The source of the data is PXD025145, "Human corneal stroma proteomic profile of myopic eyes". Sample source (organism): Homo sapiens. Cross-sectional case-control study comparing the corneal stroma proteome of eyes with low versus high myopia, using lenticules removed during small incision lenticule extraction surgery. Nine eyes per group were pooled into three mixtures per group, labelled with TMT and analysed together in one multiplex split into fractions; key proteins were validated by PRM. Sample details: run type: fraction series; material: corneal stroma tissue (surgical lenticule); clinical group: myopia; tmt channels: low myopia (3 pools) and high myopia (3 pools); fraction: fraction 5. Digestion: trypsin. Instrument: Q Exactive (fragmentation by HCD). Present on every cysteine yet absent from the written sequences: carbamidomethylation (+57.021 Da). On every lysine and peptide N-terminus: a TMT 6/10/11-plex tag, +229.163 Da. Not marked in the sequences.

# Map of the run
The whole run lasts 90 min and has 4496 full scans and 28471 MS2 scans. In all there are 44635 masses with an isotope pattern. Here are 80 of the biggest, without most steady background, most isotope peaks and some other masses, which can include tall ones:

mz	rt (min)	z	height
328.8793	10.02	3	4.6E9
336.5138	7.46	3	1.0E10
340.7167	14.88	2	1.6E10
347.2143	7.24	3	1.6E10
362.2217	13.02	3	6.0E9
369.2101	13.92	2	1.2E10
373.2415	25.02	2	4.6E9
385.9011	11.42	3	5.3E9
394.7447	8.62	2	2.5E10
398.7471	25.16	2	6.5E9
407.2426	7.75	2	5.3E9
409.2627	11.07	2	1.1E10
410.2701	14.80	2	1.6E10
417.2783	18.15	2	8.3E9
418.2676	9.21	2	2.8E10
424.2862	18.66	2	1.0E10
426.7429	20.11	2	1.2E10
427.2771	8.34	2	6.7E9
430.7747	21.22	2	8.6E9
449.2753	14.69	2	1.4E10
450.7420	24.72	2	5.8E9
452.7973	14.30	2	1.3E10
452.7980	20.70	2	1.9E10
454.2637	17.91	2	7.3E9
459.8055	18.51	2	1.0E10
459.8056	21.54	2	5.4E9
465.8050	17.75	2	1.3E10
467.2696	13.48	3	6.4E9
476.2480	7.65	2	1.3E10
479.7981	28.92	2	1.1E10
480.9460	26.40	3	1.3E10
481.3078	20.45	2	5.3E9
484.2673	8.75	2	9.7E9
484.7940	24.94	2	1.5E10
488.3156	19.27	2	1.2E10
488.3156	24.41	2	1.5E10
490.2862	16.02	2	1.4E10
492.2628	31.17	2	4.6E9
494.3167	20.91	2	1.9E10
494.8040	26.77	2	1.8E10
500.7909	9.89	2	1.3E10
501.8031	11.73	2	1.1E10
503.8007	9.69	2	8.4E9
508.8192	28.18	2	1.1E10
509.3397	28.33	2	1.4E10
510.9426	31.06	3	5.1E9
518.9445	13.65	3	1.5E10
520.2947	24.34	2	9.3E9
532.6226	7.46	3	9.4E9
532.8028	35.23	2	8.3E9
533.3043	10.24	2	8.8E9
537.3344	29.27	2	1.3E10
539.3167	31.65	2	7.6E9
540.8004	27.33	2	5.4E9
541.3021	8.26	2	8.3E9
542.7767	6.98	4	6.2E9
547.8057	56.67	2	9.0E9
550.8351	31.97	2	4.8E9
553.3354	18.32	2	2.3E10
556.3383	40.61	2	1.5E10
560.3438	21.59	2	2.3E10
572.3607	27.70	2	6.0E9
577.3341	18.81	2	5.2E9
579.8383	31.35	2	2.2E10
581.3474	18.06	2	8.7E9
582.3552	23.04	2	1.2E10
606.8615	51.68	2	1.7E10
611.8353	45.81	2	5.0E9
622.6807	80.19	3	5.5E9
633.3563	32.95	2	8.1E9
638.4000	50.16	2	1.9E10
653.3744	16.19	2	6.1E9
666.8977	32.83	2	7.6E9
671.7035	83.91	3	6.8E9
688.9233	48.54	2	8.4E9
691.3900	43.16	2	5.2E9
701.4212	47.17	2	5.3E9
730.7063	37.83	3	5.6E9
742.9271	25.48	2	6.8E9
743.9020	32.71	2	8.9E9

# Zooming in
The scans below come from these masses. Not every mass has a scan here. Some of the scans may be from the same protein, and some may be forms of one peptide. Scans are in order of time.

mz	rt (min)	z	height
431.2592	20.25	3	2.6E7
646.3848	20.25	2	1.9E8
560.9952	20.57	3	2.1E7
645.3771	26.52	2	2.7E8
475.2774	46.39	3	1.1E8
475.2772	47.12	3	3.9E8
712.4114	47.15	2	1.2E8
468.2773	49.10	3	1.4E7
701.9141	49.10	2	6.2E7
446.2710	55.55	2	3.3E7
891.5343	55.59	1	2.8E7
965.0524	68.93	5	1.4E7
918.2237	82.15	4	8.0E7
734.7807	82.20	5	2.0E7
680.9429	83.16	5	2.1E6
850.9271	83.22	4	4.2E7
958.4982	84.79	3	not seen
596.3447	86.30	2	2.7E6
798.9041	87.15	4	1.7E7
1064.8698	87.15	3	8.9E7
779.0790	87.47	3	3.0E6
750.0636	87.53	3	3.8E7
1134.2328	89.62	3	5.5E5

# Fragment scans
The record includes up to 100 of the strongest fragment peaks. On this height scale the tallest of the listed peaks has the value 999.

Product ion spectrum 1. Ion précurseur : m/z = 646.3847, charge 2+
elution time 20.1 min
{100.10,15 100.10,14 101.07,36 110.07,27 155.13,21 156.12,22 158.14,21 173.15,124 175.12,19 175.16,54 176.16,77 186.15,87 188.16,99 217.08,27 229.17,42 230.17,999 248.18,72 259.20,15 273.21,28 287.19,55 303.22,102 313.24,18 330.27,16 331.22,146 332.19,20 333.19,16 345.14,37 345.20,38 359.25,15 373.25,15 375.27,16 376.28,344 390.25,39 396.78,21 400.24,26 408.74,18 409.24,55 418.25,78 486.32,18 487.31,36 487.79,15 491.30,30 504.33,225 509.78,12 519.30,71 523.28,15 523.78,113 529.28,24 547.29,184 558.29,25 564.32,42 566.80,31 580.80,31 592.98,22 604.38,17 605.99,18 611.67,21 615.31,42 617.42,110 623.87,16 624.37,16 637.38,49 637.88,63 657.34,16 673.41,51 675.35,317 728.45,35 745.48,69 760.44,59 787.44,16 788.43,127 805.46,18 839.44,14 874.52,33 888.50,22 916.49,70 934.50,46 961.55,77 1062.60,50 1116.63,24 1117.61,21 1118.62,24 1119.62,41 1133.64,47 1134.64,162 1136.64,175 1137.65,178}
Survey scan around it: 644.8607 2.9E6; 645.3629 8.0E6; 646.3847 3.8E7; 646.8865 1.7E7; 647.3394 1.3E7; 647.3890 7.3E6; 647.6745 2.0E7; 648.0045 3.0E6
Assignments: y1 +K = 376.28 | y2 +Q = 504.33 | y3 +I = 617.42 | y4 +Q = 745.48 | y5 +E = 874.52 | y6 +S = 961.55 | b1 +T = 331.22 | b2 +S = 418.25 | b3 +E = 547.29 | b4 +Q = 675.35 | b5 +I = 788.43 | b6 +Q = 916.49 | y1-NH3 = 359.25 | y2-H2O = 486.32 | y2-NH3 = 487.31 | y4-NH3 = 728.45 | b2-H2O = 400.24 | b3-H2O = 529.28 | b4-H2O = 657.34 | a1 = 303.22 | a2 = 390.25 | a3 = 519.30 | a5 = 760.44 | a6 = 888.50 | p-H2O²⁺ = 637.38 | p-NH3²⁺ = 637.88 | SEQ internal = 345.14 | Imm-Q = 101.07 | intact tag = 230.17
Top hit: TSEQIQK
Estimated confidence: 0.99
From: Collagen alpha-3(VI) chain (COL6A3, P12111)

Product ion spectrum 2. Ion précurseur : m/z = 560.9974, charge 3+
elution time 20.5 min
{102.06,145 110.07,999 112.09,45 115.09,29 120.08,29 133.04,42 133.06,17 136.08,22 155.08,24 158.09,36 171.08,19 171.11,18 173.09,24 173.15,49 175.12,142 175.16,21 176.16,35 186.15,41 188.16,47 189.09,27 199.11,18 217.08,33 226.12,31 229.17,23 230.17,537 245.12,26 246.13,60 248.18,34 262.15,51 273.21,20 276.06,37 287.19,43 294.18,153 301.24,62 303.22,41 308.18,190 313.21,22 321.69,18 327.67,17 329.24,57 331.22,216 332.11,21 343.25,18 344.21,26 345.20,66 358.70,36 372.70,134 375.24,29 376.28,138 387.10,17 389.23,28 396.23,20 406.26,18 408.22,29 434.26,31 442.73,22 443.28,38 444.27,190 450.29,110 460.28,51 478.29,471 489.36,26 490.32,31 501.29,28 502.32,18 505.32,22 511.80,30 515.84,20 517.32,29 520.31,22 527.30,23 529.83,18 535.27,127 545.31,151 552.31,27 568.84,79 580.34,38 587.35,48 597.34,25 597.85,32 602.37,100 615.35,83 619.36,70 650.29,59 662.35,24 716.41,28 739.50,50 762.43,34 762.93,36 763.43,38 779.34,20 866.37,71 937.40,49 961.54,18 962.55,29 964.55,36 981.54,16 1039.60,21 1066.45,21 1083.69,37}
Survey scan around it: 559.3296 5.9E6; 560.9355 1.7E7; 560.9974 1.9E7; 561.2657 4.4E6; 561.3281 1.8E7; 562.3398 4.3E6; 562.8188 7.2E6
Assignments: y1 +K = 376.28 | y2 +E = 505.32 | y3 +P = 602.37 | y7 = 1039.60 | y7²⁺ = 520.31 | y8²⁺ +P = 568.84 | y9²⁺ +T = 619.36 | b1 +V = 329.24 | b2 +D = 444.27 | b3 +T = 545.31 | y7-NH3²⁺ = 511.80 | b3-H2O = 527.30 | a1 = 301.24 | a3 = 517.32 | Imm-E = 102.06 | Imm-R-NH3 = 112.09 | intact tag = 230.17
Top hit: VDTPPPSRPEK
Estimated confidence: 0.90
From: Collagen alpha-3(VI) chain (COL6A3, P12111)

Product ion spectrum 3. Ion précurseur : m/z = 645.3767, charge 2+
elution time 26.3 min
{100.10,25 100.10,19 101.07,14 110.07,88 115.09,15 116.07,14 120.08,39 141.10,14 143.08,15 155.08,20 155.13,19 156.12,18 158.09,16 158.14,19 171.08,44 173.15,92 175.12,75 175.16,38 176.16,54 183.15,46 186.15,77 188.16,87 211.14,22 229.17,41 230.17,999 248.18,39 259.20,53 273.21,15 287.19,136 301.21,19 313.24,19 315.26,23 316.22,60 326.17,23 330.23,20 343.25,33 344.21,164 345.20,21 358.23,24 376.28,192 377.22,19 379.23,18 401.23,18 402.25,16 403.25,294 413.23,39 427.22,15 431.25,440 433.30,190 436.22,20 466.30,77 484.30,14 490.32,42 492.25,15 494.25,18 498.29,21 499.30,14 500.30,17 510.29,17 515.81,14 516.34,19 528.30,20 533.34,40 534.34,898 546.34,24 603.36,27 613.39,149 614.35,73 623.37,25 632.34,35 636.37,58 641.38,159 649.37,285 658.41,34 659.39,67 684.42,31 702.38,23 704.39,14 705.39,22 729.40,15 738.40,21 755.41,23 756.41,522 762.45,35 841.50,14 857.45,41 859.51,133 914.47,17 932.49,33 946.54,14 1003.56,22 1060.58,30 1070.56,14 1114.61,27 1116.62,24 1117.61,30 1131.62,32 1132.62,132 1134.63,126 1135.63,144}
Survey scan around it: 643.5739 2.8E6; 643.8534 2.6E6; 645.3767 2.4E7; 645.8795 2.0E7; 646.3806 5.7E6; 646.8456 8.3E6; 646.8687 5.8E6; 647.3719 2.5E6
Assignments: y1 +K = 376.28 | y2 +G = 433.30 | y3 +T = 534.34 | y4 +N(+0.98) = 649.37 | y5 +L = 762.45 | y6 +P = 859.51 | y7 +S = 946.54 | y8 +G = 1003.56 | b1 +G = 287.19 | b2 +G = 344.21 | b3 +S = 431.25 | b4 +P = 528.30 | b5 +L = 641.38 | b6 +N(+0.98) = 756.41 | b7 +T = 857.45 | b8 +G = 914.47 | y3-H2O = 516.34 | y4-NH3 = 632.34 | y6-H2O = 841.50 | b3-H2O = 413.23 | b4-H2O = 510.29 | b5-H2O = 623.37 | b6-H2O = 738.40 | a1 = 259.20 | a2 = 316.22 | a3 = 403.25 | a4 = 500.30 | a5 = 613.39 | p-H2O²⁺ = 636.37 | PL-CO internal = 183.15 | PL internal = 211.14 | PLN(+0.98) internal = 326.17 | PLN(+0.98)T internal = 427.22 | intact tag = 230.17
Top hit: GGSPLN(+0.98)TGK
Estimated confidence: 0.99
From: Collagen alpha-3(VI) chain (COL6A3, P12111)

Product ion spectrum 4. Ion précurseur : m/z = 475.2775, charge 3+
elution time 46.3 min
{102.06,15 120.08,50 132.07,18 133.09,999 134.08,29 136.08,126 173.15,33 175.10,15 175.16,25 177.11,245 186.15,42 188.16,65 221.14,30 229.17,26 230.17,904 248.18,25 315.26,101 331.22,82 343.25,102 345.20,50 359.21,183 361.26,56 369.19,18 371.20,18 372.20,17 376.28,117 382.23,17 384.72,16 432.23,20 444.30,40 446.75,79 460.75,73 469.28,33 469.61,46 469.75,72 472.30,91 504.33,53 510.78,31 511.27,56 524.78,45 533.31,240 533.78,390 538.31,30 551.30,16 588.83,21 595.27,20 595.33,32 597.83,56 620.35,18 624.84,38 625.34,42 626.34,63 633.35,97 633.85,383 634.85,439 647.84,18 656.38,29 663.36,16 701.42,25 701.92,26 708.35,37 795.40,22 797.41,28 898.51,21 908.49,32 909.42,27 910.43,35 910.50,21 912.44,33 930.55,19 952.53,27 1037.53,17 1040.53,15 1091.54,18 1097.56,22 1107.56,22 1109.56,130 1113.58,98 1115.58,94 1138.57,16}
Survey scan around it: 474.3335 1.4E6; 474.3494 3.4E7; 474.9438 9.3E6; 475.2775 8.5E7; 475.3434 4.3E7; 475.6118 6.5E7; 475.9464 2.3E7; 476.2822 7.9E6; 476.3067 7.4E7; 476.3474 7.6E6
Assignments: y1 +K = 376.28 | y2 +Q = 504.33 | y4²⁺ +LE(+21.98) = 384.72 | y6 +PS = 952.53 | y7²⁺ +L = 533.31 | b1 +E = 359.21 | b2 +L = 472.30 | b4 +PS = 656.38 | a1 = 331.22 | a2 = 444.30 | p-H2O³⁺ = 469.28 | Imm-E = 102.06 | intact tag = 230.17 | p-H2O³⁺ M+1 = 469.61
Top hit: ELPSLEQK + a sodium ion in place of a proton (+21.982 Da) (site open)
Estimated confidence: 0.40
From: Collagen alpha-3(VI) chain (COL6A3, P12111), if the peptide is right

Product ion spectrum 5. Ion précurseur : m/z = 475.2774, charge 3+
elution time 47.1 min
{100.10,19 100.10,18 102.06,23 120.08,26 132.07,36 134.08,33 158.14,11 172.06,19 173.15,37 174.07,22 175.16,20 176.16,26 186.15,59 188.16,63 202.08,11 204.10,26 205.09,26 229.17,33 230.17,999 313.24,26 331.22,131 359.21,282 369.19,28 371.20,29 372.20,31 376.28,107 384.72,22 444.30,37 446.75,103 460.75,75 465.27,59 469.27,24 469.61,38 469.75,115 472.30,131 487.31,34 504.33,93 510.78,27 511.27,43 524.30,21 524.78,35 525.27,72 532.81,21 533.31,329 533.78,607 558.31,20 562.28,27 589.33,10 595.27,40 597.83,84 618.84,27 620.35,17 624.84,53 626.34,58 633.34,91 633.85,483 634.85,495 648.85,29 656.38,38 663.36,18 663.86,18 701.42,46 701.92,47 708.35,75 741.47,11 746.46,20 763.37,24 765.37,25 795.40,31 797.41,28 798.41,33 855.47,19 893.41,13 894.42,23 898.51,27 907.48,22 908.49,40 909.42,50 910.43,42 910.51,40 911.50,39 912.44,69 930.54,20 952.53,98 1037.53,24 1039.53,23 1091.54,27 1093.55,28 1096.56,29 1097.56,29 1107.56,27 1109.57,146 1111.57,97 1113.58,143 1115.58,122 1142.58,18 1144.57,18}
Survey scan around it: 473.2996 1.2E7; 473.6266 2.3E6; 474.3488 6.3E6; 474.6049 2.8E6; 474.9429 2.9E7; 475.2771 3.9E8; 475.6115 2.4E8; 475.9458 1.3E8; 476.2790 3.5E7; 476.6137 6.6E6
Assignments: y1 +K = 376.28 | y2 +Q = 504.33 | y4²⁺ +LE(+21.98) = 384.72 | y5 +S = 855.47 | y6 +P = 952.53 | y7²⁺ +L = 533.31 | b1 +E = 359.21 | b2 +L = 472.30 | b4 +PS = 656.38 | y2-NH3 = 487.31 | y7-H2O²⁺ = 524.30 | a1 = 331.22 | a2 = 444.30 | p-H2O³⁺ = 469.27 | Imm-E = 102.06 | intact tag = 230.17 | p-H2O³⁺ M+1 = 469.61
Top hit: ELPSLEQK plus a sodium ion in place of a proton (+21.982 Da), site not determined
Estimated confidence: 0.90
From: Collagen alpha-3(VI) chain (COL6A3, P12111)

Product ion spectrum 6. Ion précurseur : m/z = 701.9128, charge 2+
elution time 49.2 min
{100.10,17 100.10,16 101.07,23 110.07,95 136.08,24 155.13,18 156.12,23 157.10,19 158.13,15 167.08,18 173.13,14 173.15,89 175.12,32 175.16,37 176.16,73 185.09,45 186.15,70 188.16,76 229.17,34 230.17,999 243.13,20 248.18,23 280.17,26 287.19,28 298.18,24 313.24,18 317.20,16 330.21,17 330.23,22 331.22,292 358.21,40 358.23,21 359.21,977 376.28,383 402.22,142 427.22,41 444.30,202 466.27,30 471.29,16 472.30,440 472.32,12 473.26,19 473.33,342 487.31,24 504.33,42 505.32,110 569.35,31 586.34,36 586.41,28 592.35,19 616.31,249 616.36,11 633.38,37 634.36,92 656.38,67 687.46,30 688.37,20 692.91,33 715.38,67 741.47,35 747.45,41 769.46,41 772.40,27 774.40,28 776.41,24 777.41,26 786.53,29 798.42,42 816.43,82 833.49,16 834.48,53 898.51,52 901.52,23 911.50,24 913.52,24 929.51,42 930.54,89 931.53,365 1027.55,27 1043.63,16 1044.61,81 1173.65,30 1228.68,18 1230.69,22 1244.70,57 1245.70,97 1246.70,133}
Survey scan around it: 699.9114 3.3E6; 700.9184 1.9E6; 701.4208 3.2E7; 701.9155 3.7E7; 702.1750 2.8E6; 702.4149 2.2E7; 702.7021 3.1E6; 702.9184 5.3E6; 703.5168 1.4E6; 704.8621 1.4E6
Compared with scan 5, this peptide measures about 21.00 Da lighter. Shared peaks include scan 5's b1, b2, b4 and y1. Moved by the same mass: scan 5's y5 to 834.48, y6 to 931.53.
Assignments: y1 +K = 376.28 | y2 +Q(+0.98) = 505.32 | y3 +E = 634.36 | y4 +L = 747.45 | y5 +S = 834.48 | y6 +P = 931.53 | y6²⁺ = 466.27 | y7 +L = 1044.61 | b1 +E = 359.21 | b2 +L = 472.30 | b3 +P = 569.35 | b4 +S = 656.38 | b5 +L = 769.46 | b6 +E = 898.51 | b7 +Q(+0.98) = 1027.55 | y2-H2O = 487.31 | y6-H2O = 913.52 | a1 = 331.22 | a2 = 444.30 | a5 = 741.47 | p-H2O²⁺ = 692.91 | PS-CO internal = 157.10 | PS-H2O internal = 167.08 | PS internal = 185.09 | LE internal = 243.13 | LPS-H2O internal = 280.17 | LPS internal = 298.18 | PSLE internal = 427.22 | intact tag = 230.17
Top hit: ELPSLEQ(+0.98)K
Estimated confidence: 0.99
From: Collagen alpha-3(VI) chain (COL6A3, P12111)

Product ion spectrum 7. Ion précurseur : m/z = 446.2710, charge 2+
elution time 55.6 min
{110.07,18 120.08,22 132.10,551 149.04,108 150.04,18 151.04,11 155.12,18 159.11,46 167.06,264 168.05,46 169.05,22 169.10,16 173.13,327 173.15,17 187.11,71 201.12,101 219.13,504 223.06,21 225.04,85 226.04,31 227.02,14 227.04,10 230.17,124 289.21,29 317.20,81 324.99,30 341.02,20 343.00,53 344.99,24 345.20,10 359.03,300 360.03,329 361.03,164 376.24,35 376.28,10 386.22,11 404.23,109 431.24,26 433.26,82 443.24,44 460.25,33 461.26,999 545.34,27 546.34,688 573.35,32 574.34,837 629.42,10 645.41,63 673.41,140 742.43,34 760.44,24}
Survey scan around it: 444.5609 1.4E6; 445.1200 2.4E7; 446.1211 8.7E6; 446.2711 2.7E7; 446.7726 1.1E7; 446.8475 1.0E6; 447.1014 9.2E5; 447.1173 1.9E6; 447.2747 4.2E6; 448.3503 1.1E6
Assignments: y1 +L = 132.10 | y2 +S = 219.13 | b1 +S = 317.20 | b2 +S = 404.23 | b3 +G = 461.26 | b4 +I = 574.34 | b5 +V = 673.41 | b6 +S = 760.44 | y2-H2O = 201.12 | b2-H2O = 386.22 | b3-H2O = 443.24 | b6-H2O = 742.43 | a1 = 289.21 | a2 = 376.24 | a3 = 433.26 | a4 = 546.34 | a5 = 645.41 | VS-CO internal = 159.11 | VS-H2O internal = 169.10 | VS internal = 187.11 | intact tag = 230.17
Top hit: SSGIVSL
Estimated confidence: 0.99
From: Collagen alpha-3(VI) chain (COL6A3, P12111)

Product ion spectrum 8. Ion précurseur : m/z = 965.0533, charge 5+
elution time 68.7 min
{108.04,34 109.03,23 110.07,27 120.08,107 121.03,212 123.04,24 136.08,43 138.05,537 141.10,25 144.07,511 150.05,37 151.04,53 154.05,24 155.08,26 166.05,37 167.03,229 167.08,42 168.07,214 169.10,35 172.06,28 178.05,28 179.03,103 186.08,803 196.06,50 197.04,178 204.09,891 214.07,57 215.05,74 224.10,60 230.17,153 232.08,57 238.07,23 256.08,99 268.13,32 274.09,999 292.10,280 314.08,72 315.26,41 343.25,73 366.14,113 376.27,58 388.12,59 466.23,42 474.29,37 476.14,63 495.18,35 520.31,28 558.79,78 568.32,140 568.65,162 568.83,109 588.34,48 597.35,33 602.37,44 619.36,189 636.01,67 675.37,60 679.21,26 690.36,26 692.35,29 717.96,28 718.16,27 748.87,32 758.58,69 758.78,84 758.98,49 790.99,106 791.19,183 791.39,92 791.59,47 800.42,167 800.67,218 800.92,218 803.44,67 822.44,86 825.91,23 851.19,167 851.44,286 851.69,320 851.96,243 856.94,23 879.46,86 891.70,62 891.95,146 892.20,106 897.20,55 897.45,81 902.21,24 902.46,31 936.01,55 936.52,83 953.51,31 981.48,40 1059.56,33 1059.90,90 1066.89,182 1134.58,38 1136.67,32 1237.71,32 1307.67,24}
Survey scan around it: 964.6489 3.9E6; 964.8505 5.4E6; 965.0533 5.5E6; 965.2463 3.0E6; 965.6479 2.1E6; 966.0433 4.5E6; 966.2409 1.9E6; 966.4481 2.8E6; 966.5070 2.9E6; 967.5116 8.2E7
Assignments: y1 +K = 376.27 | y3 +PE = 602.37 | y7²⁺ = 520.31 | y8 +P = 1136.67 | y8²⁺ = 568.83 | y9 +T = 1237.71 | y9²⁺ = 619.36 | y13²⁺ = 803.44 | y14³⁺ +P = 568.32 | y16²⁺ +PA = 936.01 | b1 +I = 343.25 | b2 +M = 474.29 | b3 +N = 588.34 | b4 +S = 675.37 | b5 +F = 822.44 | b6 +G = 879.46 | b9 +PSA = 1134.58 | a1 = 315.26 | oxonium HexNAc fragment = 138.05 | oxonium HexNAc fragment = 144.07 | oxonium HexNAc-2H2O = 168.07 | oxonium HexNAc-H2O = 186.08 | oxonium HexNAc = 204.09 | oxonium NeuAc-H2O = 274.09 | oxonium NeuAc = 292.10 | oxonium HexHexNAc = 366.14 | Y0³⁺ = 1059.56 | PA-CO internal = 141.10 | GP internal = 155.08 | PA internal = 169.10 | PPGVD internal = 466.23 | Imm-F = 120.08 | intact tag = 230.17 | y14³⁺ M+1 = 568.65 | y16²⁺ M+1 = 936.52 | Y0³⁺ M+1 = 1059.90
Top hit: IMNSFGPSAATPAPPGVDTPPPSRPEK with O-linked sugar of composition HexNAc3Hex1NeuAc3 (+1644.577 Da); the site is not settled
Estimated confidence: 0.90
From: Collagen alpha-3(VI) chain (COL6A3, P12111)

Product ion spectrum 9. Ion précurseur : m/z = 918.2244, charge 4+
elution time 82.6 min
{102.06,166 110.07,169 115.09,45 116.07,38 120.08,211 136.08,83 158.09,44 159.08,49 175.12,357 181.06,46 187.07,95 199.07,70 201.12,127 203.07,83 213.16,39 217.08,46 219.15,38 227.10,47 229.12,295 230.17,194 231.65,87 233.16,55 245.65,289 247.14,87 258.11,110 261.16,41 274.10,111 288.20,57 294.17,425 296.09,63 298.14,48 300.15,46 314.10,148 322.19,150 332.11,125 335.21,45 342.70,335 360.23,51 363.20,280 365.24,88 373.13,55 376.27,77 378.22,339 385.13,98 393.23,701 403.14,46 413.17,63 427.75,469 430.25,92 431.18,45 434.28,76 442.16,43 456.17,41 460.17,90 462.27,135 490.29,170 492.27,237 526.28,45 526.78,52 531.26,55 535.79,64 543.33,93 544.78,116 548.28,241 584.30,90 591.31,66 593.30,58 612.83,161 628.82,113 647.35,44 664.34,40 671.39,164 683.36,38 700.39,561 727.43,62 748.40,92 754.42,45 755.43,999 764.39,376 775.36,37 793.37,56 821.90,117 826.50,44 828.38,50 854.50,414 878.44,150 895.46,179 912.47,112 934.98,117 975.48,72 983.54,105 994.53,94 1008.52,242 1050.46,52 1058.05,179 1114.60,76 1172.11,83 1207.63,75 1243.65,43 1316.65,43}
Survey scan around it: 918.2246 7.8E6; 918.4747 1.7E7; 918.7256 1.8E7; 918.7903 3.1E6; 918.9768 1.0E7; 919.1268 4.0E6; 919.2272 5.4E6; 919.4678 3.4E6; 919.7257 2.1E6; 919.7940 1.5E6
Assignments: y1 +R = 175.12 | y2 +I = 288.20 | y5²⁺ +FAH = 322.19 | y6 +G = 700.39 | y8 +PD = 912.47 | y11²⁺ +GVR = 612.83 | y14²⁺ +SSE = 764.39 | y15²⁺ +D = 821.90 | y16²⁺ +I = 878.44 | y17²⁺ +L = 934.98 | y18²⁺ +F = 1008.52 | y19²⁺ +V = 1058.05 | y20²⁺ +I = 1114.60 | y21²⁺ +D = 1172.11 | y22²⁺ +A = 1207.63 | b1 +Y = 393.23 | b2 +P = 490.29 | b5 +PPA = 755.43 | b6 +V = 854.50 | b7 +E = 983.54 | y1-NH3 = 158.09 | y6-NH3 = 683.36 | y9-NH3²⁺ = 526.28 | a1 = 365.24 | a5 = 727.43 | a6 = 826.50 | DA-CO internal = 159.08 | DA internal = 187.07 | ES-H2O internal = 199.07 | VE-CO internal = 201.12 | SD internal = 203.07 | IV internal = 213.16 | ES internal = 217.08 | VF-CO internal = 219.15 | VE internal = 229.12 | FL-CO internal = 233.16 | VF internal = 247.14 | DAA internal = 258.11 | FL internal = 261.16 | SDA internal = 274.10 | AVE internal = 300.15 | ESD-H2O internal = 314.10 | ESD internal = 332.11 | IVF internal = 360.23 | PPPA internal = 363.20 | DAAD internal = 373.13 | ESDA internal = 403.14 | VESD internal = 431.18 | PPPAV internal = 462.27 | PPPAVE internal = 591.31 | Imm-E = 102.06 | Imm-H = 110.07 | Imm-F = 120.08 | Imm-Y = 136.08 | intact tag = 230.17
Top hit: YPPPAVESDAADIVFLIDSSEGVRPDGFAHIR
Estimated confidence: 0.99
From: Collagen alpha-3(VI) chain (COL6A3, P12111)

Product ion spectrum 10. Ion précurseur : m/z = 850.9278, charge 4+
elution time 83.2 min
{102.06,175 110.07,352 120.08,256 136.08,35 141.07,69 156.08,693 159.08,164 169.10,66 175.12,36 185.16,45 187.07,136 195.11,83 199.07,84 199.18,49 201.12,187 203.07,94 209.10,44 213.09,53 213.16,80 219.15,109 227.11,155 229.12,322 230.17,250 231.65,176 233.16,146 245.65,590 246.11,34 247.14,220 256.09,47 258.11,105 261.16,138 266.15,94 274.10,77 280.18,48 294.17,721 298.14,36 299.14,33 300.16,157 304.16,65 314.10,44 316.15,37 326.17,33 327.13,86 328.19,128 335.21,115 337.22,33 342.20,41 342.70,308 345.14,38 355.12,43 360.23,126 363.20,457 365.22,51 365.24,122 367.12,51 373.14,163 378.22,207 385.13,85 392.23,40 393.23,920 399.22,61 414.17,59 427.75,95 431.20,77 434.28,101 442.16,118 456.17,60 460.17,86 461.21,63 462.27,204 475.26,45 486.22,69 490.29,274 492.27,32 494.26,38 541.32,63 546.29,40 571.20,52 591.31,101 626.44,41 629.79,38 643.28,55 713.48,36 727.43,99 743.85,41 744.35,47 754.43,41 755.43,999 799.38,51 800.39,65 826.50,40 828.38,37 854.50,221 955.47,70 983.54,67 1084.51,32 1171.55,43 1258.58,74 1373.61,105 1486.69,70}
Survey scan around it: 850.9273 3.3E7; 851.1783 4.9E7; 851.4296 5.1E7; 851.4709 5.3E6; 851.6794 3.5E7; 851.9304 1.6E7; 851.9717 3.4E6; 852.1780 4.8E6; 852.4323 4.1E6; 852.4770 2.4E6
Compared with scan 9, the neutral mass is about 269.19 Da lighter. The peaks in common include scan 9's b1, b2, b5, b6 and b7. Shifted by that mass, divided by the ion's charge: scan 9's y6 to 431.20 (y4 here), y8 to 643.28 (y6 here), y14²⁺ to 629.79 (y12²⁺ here), y16²⁺ to 743.85 (y14²⁺ here), y17²⁺ to 800.39 (y15²⁺ here).
Assignments: y1 +H = 156.08 | y2 +A = 227.11 | y4 +GF = 431.20 | y6 +PD = 643.28 | y7 +R = 799.38 | y8³⁺ +V = 300.16 | y9 +G = 955.47 | y10 +E = 1084.51 | y11 +S = 1171.55 | y12 +S = 1258.58 | y12²⁺ = 629.79 | y13 +D = 1373.61 | y14 +I = 1486.69 | y14²⁺ = 743.85 | y15²⁺ +L = 800.39 | b1 +Y = 393.23 | b2 +P = 490.29 | b5 +PPA = 755.43 | b6 +V = 854.50 | b7 +E = 983.54 | y2-H2O = 209.10 | a1 = 365.24 | a5 = 727.43 | a6 = 826.50 | SDA-H2O internal = 256.09 | DAA internal = 258.11 | PPA internal = 266.15 | SDA internal = 274.10 | VES-H2O internal = 298.14 | VES internal = 316.15 | DIV internal = 328.19 | LID internal = 342.20 | SDAA internal = 345.14 | IVF internal = 360.23 | PPPA internal = 363.20 | PPAV internal = 365.22 | DAAD internal = 373.14 | ADIV internal = 399.22 | PPPAV internal = 462.27 | DIVF internal = 475.26 | PPAVE internal = 494.26 | PPPAVE internal = 591.31 | Imm-E = 102.06 | Imm-H = 110.07 | Imm-F = 120.08 | Imm-Y = 136.08 | intact tag = 230.17 | y14²⁺ M+1 = 744.35
Top hit: YPPPAVESDAADIVFLIDSSEGVRPDGFAH
Estimated confidence: 0.99
From: Collagen alpha-3(VI) chain (COL6A3, P12111)

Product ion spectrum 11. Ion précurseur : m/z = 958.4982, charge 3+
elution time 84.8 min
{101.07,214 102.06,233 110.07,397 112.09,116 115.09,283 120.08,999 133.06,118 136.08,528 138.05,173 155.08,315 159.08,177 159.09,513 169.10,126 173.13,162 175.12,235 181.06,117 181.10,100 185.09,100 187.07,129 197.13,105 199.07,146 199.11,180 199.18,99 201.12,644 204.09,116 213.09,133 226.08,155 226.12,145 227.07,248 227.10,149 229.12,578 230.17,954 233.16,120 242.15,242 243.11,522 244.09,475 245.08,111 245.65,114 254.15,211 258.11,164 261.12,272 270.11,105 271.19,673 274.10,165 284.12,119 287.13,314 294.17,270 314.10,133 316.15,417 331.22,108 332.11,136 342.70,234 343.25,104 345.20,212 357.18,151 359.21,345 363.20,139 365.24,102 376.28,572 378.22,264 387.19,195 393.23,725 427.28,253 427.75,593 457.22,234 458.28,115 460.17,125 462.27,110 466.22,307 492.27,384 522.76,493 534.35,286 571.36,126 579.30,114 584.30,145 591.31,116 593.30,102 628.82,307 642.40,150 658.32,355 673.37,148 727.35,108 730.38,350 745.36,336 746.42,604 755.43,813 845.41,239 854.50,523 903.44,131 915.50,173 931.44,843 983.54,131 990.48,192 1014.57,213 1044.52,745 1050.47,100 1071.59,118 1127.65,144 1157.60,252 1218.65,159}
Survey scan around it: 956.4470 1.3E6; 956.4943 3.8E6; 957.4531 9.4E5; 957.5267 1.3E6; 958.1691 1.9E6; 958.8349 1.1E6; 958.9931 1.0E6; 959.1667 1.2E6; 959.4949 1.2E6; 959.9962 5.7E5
Against scan 10, this peptide measures about 527.21 Da lighter. Shared peaks include that scan's b1, b5, b6 and b7.
Assignments: b1 +Y = 393.23 | b5 = 755.43 | b6 +V = 854.50 | b7 +E = 983.54 | y7-H2O²⁺ = 357.18 | a1 = 365.24 | Imm-E = 102.06 | Imm-R-NH3 = 112.09 | Imm-F = 120.08 | Imm-Y = 136.08 | intact tag = 230.17
Top hit: YPPPAVESDAADIVFLIDSSEGVRP
Estimated confidence: 0.60
From: Collagen alpha-3(VI) chain (COL6A3, P12111), if the peptide is right

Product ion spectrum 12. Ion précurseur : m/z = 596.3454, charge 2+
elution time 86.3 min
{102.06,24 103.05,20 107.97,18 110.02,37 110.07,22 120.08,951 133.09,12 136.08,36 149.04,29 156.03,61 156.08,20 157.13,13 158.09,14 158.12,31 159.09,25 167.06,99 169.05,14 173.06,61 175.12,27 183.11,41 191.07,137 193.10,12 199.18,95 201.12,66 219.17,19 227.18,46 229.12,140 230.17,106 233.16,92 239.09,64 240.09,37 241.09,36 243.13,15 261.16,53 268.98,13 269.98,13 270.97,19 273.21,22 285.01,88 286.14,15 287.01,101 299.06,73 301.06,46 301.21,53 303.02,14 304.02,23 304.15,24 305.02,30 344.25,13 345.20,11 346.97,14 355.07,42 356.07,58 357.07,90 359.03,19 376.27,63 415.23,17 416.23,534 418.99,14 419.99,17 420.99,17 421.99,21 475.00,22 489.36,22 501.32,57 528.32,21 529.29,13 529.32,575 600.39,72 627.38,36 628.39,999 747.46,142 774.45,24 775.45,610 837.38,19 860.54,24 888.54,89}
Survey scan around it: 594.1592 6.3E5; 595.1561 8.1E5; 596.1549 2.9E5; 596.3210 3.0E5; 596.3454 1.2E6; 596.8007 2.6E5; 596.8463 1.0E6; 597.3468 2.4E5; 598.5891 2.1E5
Assignments: y2 +DG = 191.07 | y3 +L = 304.15 | b1 +A = 301.21 | b2 +D = 416.23 | b3 +I = 529.32 | b4 +V = 628.39 | b5 +F = 775.45 | b6 +L = 888.54 | y2-H2O = 173.06 | y3-H2O = 286.14 | a1 = 273.21 | a3 = 501.32 | a4 = 600.39 | a5 = 747.46 | a6 = 860.54 | LL-CO internal = 199.18 | DI-CO internal = 201.12 | LL internal = 227.18 | DI internal = 229.12 | FL-CO internal = 233.16 | FL internal = 261.16 | Imm-F = 120.08 | intact tag = 230.17
Top hit: ADIVFLLDG
Estimated confidence: 0.99
From: Collagen alpha-3(VI) chain (COL6A3, P12111) (or a close relative)

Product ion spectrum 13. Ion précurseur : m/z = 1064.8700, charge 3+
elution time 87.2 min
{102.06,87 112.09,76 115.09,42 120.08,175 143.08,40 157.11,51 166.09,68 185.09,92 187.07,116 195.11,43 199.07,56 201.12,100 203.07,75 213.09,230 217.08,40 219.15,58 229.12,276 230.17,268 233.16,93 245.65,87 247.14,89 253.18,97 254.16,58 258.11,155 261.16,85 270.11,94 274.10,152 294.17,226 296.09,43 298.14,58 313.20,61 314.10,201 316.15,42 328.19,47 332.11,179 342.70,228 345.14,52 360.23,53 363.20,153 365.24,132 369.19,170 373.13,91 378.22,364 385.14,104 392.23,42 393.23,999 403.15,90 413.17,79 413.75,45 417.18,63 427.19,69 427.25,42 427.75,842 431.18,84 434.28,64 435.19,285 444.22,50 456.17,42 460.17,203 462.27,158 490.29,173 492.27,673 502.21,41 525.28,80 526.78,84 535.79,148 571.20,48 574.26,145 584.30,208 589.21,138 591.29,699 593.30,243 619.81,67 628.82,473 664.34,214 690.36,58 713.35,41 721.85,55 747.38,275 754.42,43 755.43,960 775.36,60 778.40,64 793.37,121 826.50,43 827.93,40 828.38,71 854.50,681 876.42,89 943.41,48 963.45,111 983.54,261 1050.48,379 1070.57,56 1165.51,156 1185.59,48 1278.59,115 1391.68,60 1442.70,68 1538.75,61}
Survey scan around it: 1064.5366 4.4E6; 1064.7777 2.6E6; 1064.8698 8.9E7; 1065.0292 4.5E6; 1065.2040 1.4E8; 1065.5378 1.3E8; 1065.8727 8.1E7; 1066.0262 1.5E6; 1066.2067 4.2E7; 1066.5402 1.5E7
Against scan 10, the neutral mass is about 208.09 Da lighter. Shared peaks include scan 10's b1, b2, b5, b6 and b7. Shifted by that mass: that scan's y6 to 435.19 (y4 here), y7 to 591.29 (y5 here), y9 to 747.38 (y7 here), y10 to 876.42 (y8 here), y11 to 963.45 (y9 here).
Assignments: y1 +F = 166.09 | y4 +PDG = 435.19 | y5 +R = 591.29 | y6 +V = 690.36 | y7 +G = 747.38 | y8 +E = 876.42 | y9 +S = 963.45 | y10 +S = 1050.48 | y11 +D = 1165.51 | y12 +I = 1278.59 | y13 +L = 1391.68 | y14 +F = 1538.75 | b1 +Y = 393.23 | b2 +P = 490.29 | b5 +PPA = 755.43 | b6 +V = 854.50 | b7 +E = 983.54 | b8 +S = 1070.57 | b9 +D = 1185.59 | b12 +AAD = 1442.70 | y4-H2O = 417.18 | y5-NH3 = 574.26 | a1 = 365.24 | a6 = 826.50 | DAA internal = 258.11 | PDG internal = 270.11 | SDA internal = 274.10 | VES-H2O internal = 298.14 | GVR internal = 313.20 | ESD-H2O internal = 314.10 | VES internal = 316.15 | DIV internal = 328.19 | ESD internal = 332.11 | SDAA internal = 345.14 | IVF internal = 360.23 | PPPA internal = 363.20 | RPD internal = 369.19 | DAAD internal = 373.13 | ESDA internal = 403.15 | VESD internal = 431.18 | PPPAV internal = 462.27 | Imm-E = 102.06 | Imm-R-NH3 = 112.09 | Imm-F = 120.08 | intact tag = 230.17
Top hit: YPPPAVESDAADIVFLIDSSEGVRPDGF
Estimated confidence: 0.99
From: Collagen alpha-3(VI) chain (COL6A3, P12111)

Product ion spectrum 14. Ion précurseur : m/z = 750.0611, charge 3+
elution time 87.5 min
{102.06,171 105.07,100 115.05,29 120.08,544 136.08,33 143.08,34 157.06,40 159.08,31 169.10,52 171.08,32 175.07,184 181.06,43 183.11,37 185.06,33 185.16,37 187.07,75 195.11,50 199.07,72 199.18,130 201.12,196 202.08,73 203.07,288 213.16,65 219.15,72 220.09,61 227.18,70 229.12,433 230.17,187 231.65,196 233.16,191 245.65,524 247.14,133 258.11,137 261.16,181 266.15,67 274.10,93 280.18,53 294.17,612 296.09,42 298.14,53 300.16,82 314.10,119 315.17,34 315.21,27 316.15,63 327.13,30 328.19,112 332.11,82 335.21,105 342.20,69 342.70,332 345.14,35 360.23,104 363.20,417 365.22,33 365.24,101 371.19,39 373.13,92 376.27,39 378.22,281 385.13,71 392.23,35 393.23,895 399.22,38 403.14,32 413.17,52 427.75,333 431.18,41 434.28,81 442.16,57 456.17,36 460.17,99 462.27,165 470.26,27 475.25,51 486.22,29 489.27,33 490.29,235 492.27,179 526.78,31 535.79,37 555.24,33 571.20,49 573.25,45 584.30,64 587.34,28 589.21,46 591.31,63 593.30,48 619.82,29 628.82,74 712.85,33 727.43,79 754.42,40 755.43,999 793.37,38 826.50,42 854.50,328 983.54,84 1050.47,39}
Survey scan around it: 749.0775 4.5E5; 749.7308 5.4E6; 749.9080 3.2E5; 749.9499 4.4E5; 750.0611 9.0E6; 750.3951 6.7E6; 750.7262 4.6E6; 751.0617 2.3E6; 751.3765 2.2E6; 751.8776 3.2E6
Compared with scan 13, the neutral mass is about 944.43 Da lighter. Shared peaks include that scan's b1, b2, b5, b6 and b7.
Assignments: b1 +Y = 393.23 | b2 +P = 490.29 | b3 +P = 587.34 | b5 +PA = 755.43 | b6 +V = 854.50 | b7 +E = 983.54 | y2-H2O = 203.07 | y3-H2O = 316.15 | a1 = 365.24 | a5 = 727.43 | a6 = 826.50 | DAA internal = 258.11 | PPA internal = 266.15 | SDA internal = 274.10 | AVE internal = 300.16 | ESD-H2O internal = 314.10 | DIV internal = 328.19 | ESD internal = 332.11 | LID internal = 342.20 | SDAA internal = 345.14 | IVF internal = 360.23 | PPPA internal = 363.20 | PPAV internal = 365.22 | AADI internal = 371.19 | DAAD internal = 373.13 | ADIV internal = 399.22 | ESDA internal = 403.14 | VESD internal = 431.18 | PPPAV internal = 462.27 | DIVF internal = 475.25 | FLID internal = 489.27 | PPPAVE internal = 591.31 | Imm-E = 102.06 | Imm-F = 120.08 | Imm-Y = 136.08 | intact tag = 230.17
Top hit: YPPPAVESDAADIVFLIDS
Estimated confidence: 0.80
From: Collagen alpha-3(VI) chain (COL6A3, P12111), if the peptide is right

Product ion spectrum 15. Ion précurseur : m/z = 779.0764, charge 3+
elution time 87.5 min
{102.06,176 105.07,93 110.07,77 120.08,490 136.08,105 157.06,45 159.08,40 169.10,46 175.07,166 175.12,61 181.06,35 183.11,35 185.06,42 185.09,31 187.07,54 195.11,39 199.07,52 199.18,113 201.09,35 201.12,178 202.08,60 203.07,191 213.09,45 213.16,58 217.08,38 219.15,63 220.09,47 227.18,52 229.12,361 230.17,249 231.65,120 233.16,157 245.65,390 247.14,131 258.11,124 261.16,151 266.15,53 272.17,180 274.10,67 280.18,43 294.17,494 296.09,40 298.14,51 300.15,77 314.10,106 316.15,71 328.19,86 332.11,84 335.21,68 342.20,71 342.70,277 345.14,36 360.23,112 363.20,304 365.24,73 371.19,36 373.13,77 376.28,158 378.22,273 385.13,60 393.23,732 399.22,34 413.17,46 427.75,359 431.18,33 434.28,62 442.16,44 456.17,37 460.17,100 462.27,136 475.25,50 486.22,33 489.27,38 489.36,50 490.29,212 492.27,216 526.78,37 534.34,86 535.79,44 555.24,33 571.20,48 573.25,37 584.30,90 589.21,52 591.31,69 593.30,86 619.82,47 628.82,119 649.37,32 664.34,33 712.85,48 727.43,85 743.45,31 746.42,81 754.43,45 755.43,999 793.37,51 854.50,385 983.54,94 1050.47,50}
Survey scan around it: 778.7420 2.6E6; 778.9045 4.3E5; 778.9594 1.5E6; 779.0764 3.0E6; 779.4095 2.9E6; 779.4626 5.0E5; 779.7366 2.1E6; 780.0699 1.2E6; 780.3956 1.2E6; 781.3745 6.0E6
Against scan 13, this peptide measures about 857.38 Da lighter. Recurring here: that scan's b1, b2, b5, b6 and b7.
Assignments: b1 +Y = 393.23 | b2 +P = 490.29 | b5 +PPA = 755.43 | b6 +V = 854.50 | b7 +E = 983.54 | y2-H2O = 175.07 | a1 = 365.24 | a5 = 727.43 | DAA internal = 258.11 | PPA internal = 266.15 | SDA internal = 274.10 | VES-H2O internal = 298.14 | AVE internal = 300.15 | ESD-H2O internal = 314.10 | VES internal = 316.15 | DIV internal = 328.19 | ESD internal = 332.11 | LID internal = 342.20 | SDAA internal = 345.14 | IVF internal = 360.23 | PPPA internal = 363.20 | AADI internal = 371.19 | DAAD internal = 373.13 | ADIV internal = 399.22 | VESD internal = 431.18 | PPPAV internal = 462.27 | DIVF internal = 475.25 | FLID internal = 489.27 | PPPAVE internal = 591.31 | Imm-E = 102.06 | Imm-F = 120.08 | Imm-Y = 136.08 | intact tag = 230.17
Top hit: YPPPAVESDAADIVFLIDSS
Estimated confidence: 0.75
From: Collagen alpha-3(VI) chain (COL6A3, P12111), if the peptide is right

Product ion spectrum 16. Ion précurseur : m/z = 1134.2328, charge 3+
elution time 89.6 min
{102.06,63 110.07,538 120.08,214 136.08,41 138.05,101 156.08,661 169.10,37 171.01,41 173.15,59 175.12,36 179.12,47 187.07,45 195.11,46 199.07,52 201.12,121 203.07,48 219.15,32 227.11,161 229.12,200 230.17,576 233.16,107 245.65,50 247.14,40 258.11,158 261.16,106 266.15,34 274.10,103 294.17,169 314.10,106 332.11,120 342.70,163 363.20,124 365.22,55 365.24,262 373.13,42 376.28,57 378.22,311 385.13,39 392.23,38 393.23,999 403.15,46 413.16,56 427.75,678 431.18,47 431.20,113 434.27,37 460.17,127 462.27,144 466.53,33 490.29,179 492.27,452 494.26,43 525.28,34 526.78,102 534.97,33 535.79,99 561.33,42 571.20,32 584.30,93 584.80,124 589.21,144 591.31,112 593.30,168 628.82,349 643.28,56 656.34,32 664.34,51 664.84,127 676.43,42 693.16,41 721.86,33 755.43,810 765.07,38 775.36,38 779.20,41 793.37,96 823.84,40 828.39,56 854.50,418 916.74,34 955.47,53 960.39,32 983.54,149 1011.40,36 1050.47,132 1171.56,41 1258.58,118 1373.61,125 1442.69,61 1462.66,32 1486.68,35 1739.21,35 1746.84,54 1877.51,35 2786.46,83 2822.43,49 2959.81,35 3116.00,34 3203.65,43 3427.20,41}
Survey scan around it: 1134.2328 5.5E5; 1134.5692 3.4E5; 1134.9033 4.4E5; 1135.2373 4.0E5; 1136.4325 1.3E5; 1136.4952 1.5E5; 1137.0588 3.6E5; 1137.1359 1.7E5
The same neutral mass as scan 10, at another charge, but 6 min later. Recurring here: scan 10's y1, y2, y4, y6, y9, y12, y13 and y14.
Assignments: y1 +H = 156.08 | y2 +A = 227.11 | y4 +GF = 431.20 | y6 +PD = 643.28 | y9 +GVR = 955.47 | y12 +SSE = 1258.58 | y13 +D = 1373.61 | y14 +I = 1486.68 | y16 +FL = 1746.84 | b1 +Y = 393.23 | b2 +P = 490.29 | b5 +PPA = 755.43 | b6 +V = 854.50 | b7 +E = 983.54 | b12 = 1442.69 | a1 = 365.24 | PA internal = 169.10 | DA internal = 187.07 | PP internal = 195.11 | VE-CO internal = 201.12 | SD internal = 203.07 | VF-CO internal = 219.15 | VE internal = 229.12 | FL-CO internal = 233.16 | VF internal = 247.14 | DAA internal = 258.11 | FL internal = 261.16 | PPA internal = 266.15 | SDA internal = 274.10 | ESD-H2O internal = 314.10 | ESD internal = 332.11 | PPPA internal = 363.20 | PPAV internal = 365.22 | DAAD internal = 373.13 | ESDA internal = 403.15 | VESD internal = 431.18 | PPPAV internal = 462.27 | PPAVE internal = 494.26 | PPPAVE internal = 591.31 | Imm-E = 102.06 | Imm-H = 110.07 | Imm-F = 120.08 | Imm-Y = 136.08 | intact tag = 230.17
Top hit: YPPPAVESDAADIVFLIDSSEGVRPDGFAH
Estimated confidence: 0.99
From: Collagen alpha-3(VI) chain (COL6A3, P12111)

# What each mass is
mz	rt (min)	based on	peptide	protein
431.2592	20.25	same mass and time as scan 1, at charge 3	TSEQIQK	COL6A3
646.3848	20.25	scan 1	TSEQIQK	COL6A3
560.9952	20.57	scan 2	VDTPPPSRPEK	COL6A3
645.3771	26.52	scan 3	GGSPLN(+0.98)TGK	COL6A3
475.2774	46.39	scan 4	ELPSLEQK with a sodium ion in place of a proton (+21.982 Da) (unlocalised) (only a guess)	COL6A3, if the peptide is right
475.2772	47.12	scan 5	ELPSLEQK, carrying a sodium ion in place of a proton (+21.982 Da) at an undetermined site	COL6A3
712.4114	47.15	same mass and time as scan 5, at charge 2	ELPSLEQK, carrying a sodium ion in place of a proton (+21.982 Da) at an undetermined site	COL6A3
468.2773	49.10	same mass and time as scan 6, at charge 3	ELPSLEQ(+0.98)K	COL6A3
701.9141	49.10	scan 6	ELPSLEQ(+0.98)K	COL6A3
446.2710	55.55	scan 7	SSGIVSL	COL6A3
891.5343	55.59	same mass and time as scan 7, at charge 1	SSGIVSL	COL6A3
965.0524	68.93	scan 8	IMNSFGPSAATPAPPGVDTPPPSRPEK and O-linked sugar of composition HexNAc3Hex1NeuAc3 (+1644.577 Da), position not fixed by the fragments	COL6A3
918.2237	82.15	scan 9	YPPPAVESDAADIVFLIDSSEGVRPDGFAHIR	COL6A3
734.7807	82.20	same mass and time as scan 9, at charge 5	YPPPAVESDAADIVFLIDSSEGVRPDGFAHIR	COL6A3
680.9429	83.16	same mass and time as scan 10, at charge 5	YPPPAVESDAADIVFLIDSSEGVRPDGFAH	COL6A3
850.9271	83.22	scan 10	YPPPAVESDAADIVFLIDSSEGVRPDGFAH	COL6A3
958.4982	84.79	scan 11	YPPPAVESDAADIVFLIDSSEGVRP (uncertain)	COL6A3, if the peptide is right
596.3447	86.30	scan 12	ADIVFLLDG	COL6A3 (or a close relative)
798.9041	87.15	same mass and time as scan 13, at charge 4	YPPPAVESDAADIVFLIDSSEGVRPDGF	COL6A3
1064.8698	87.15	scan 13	YPPPAVESDAADIVFLIDSSEGVRPDGF	COL6A3
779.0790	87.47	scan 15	YPPPAVESDAADIVFLIDSS (uncertain)	COL6A3, if the peptide is right
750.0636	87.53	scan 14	YPPPAVESDAADIVFLIDS (uncertain)	COL6A3, if the peptide is right
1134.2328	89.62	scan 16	YPPPAVESDAADIVFLIDSSEGVRPDGFAH	COL6A3

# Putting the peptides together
- Scans 1, 2, 3, 5, 6, 7, 8, 9, 10, 12, 13 and 16: 10 peptides of Collagen alpha-3(VI) chain (COL6A3, P12111). These scans cover residues 1396-1403, 1412-1418, 1425-1456, 1510-1518, 1565-1571, 1609-1635 and 1638-1646 of its 3177 residues. 1 of the peptides could also come from a close relative. Scans 4, 11, 14 and 15 may belong here too.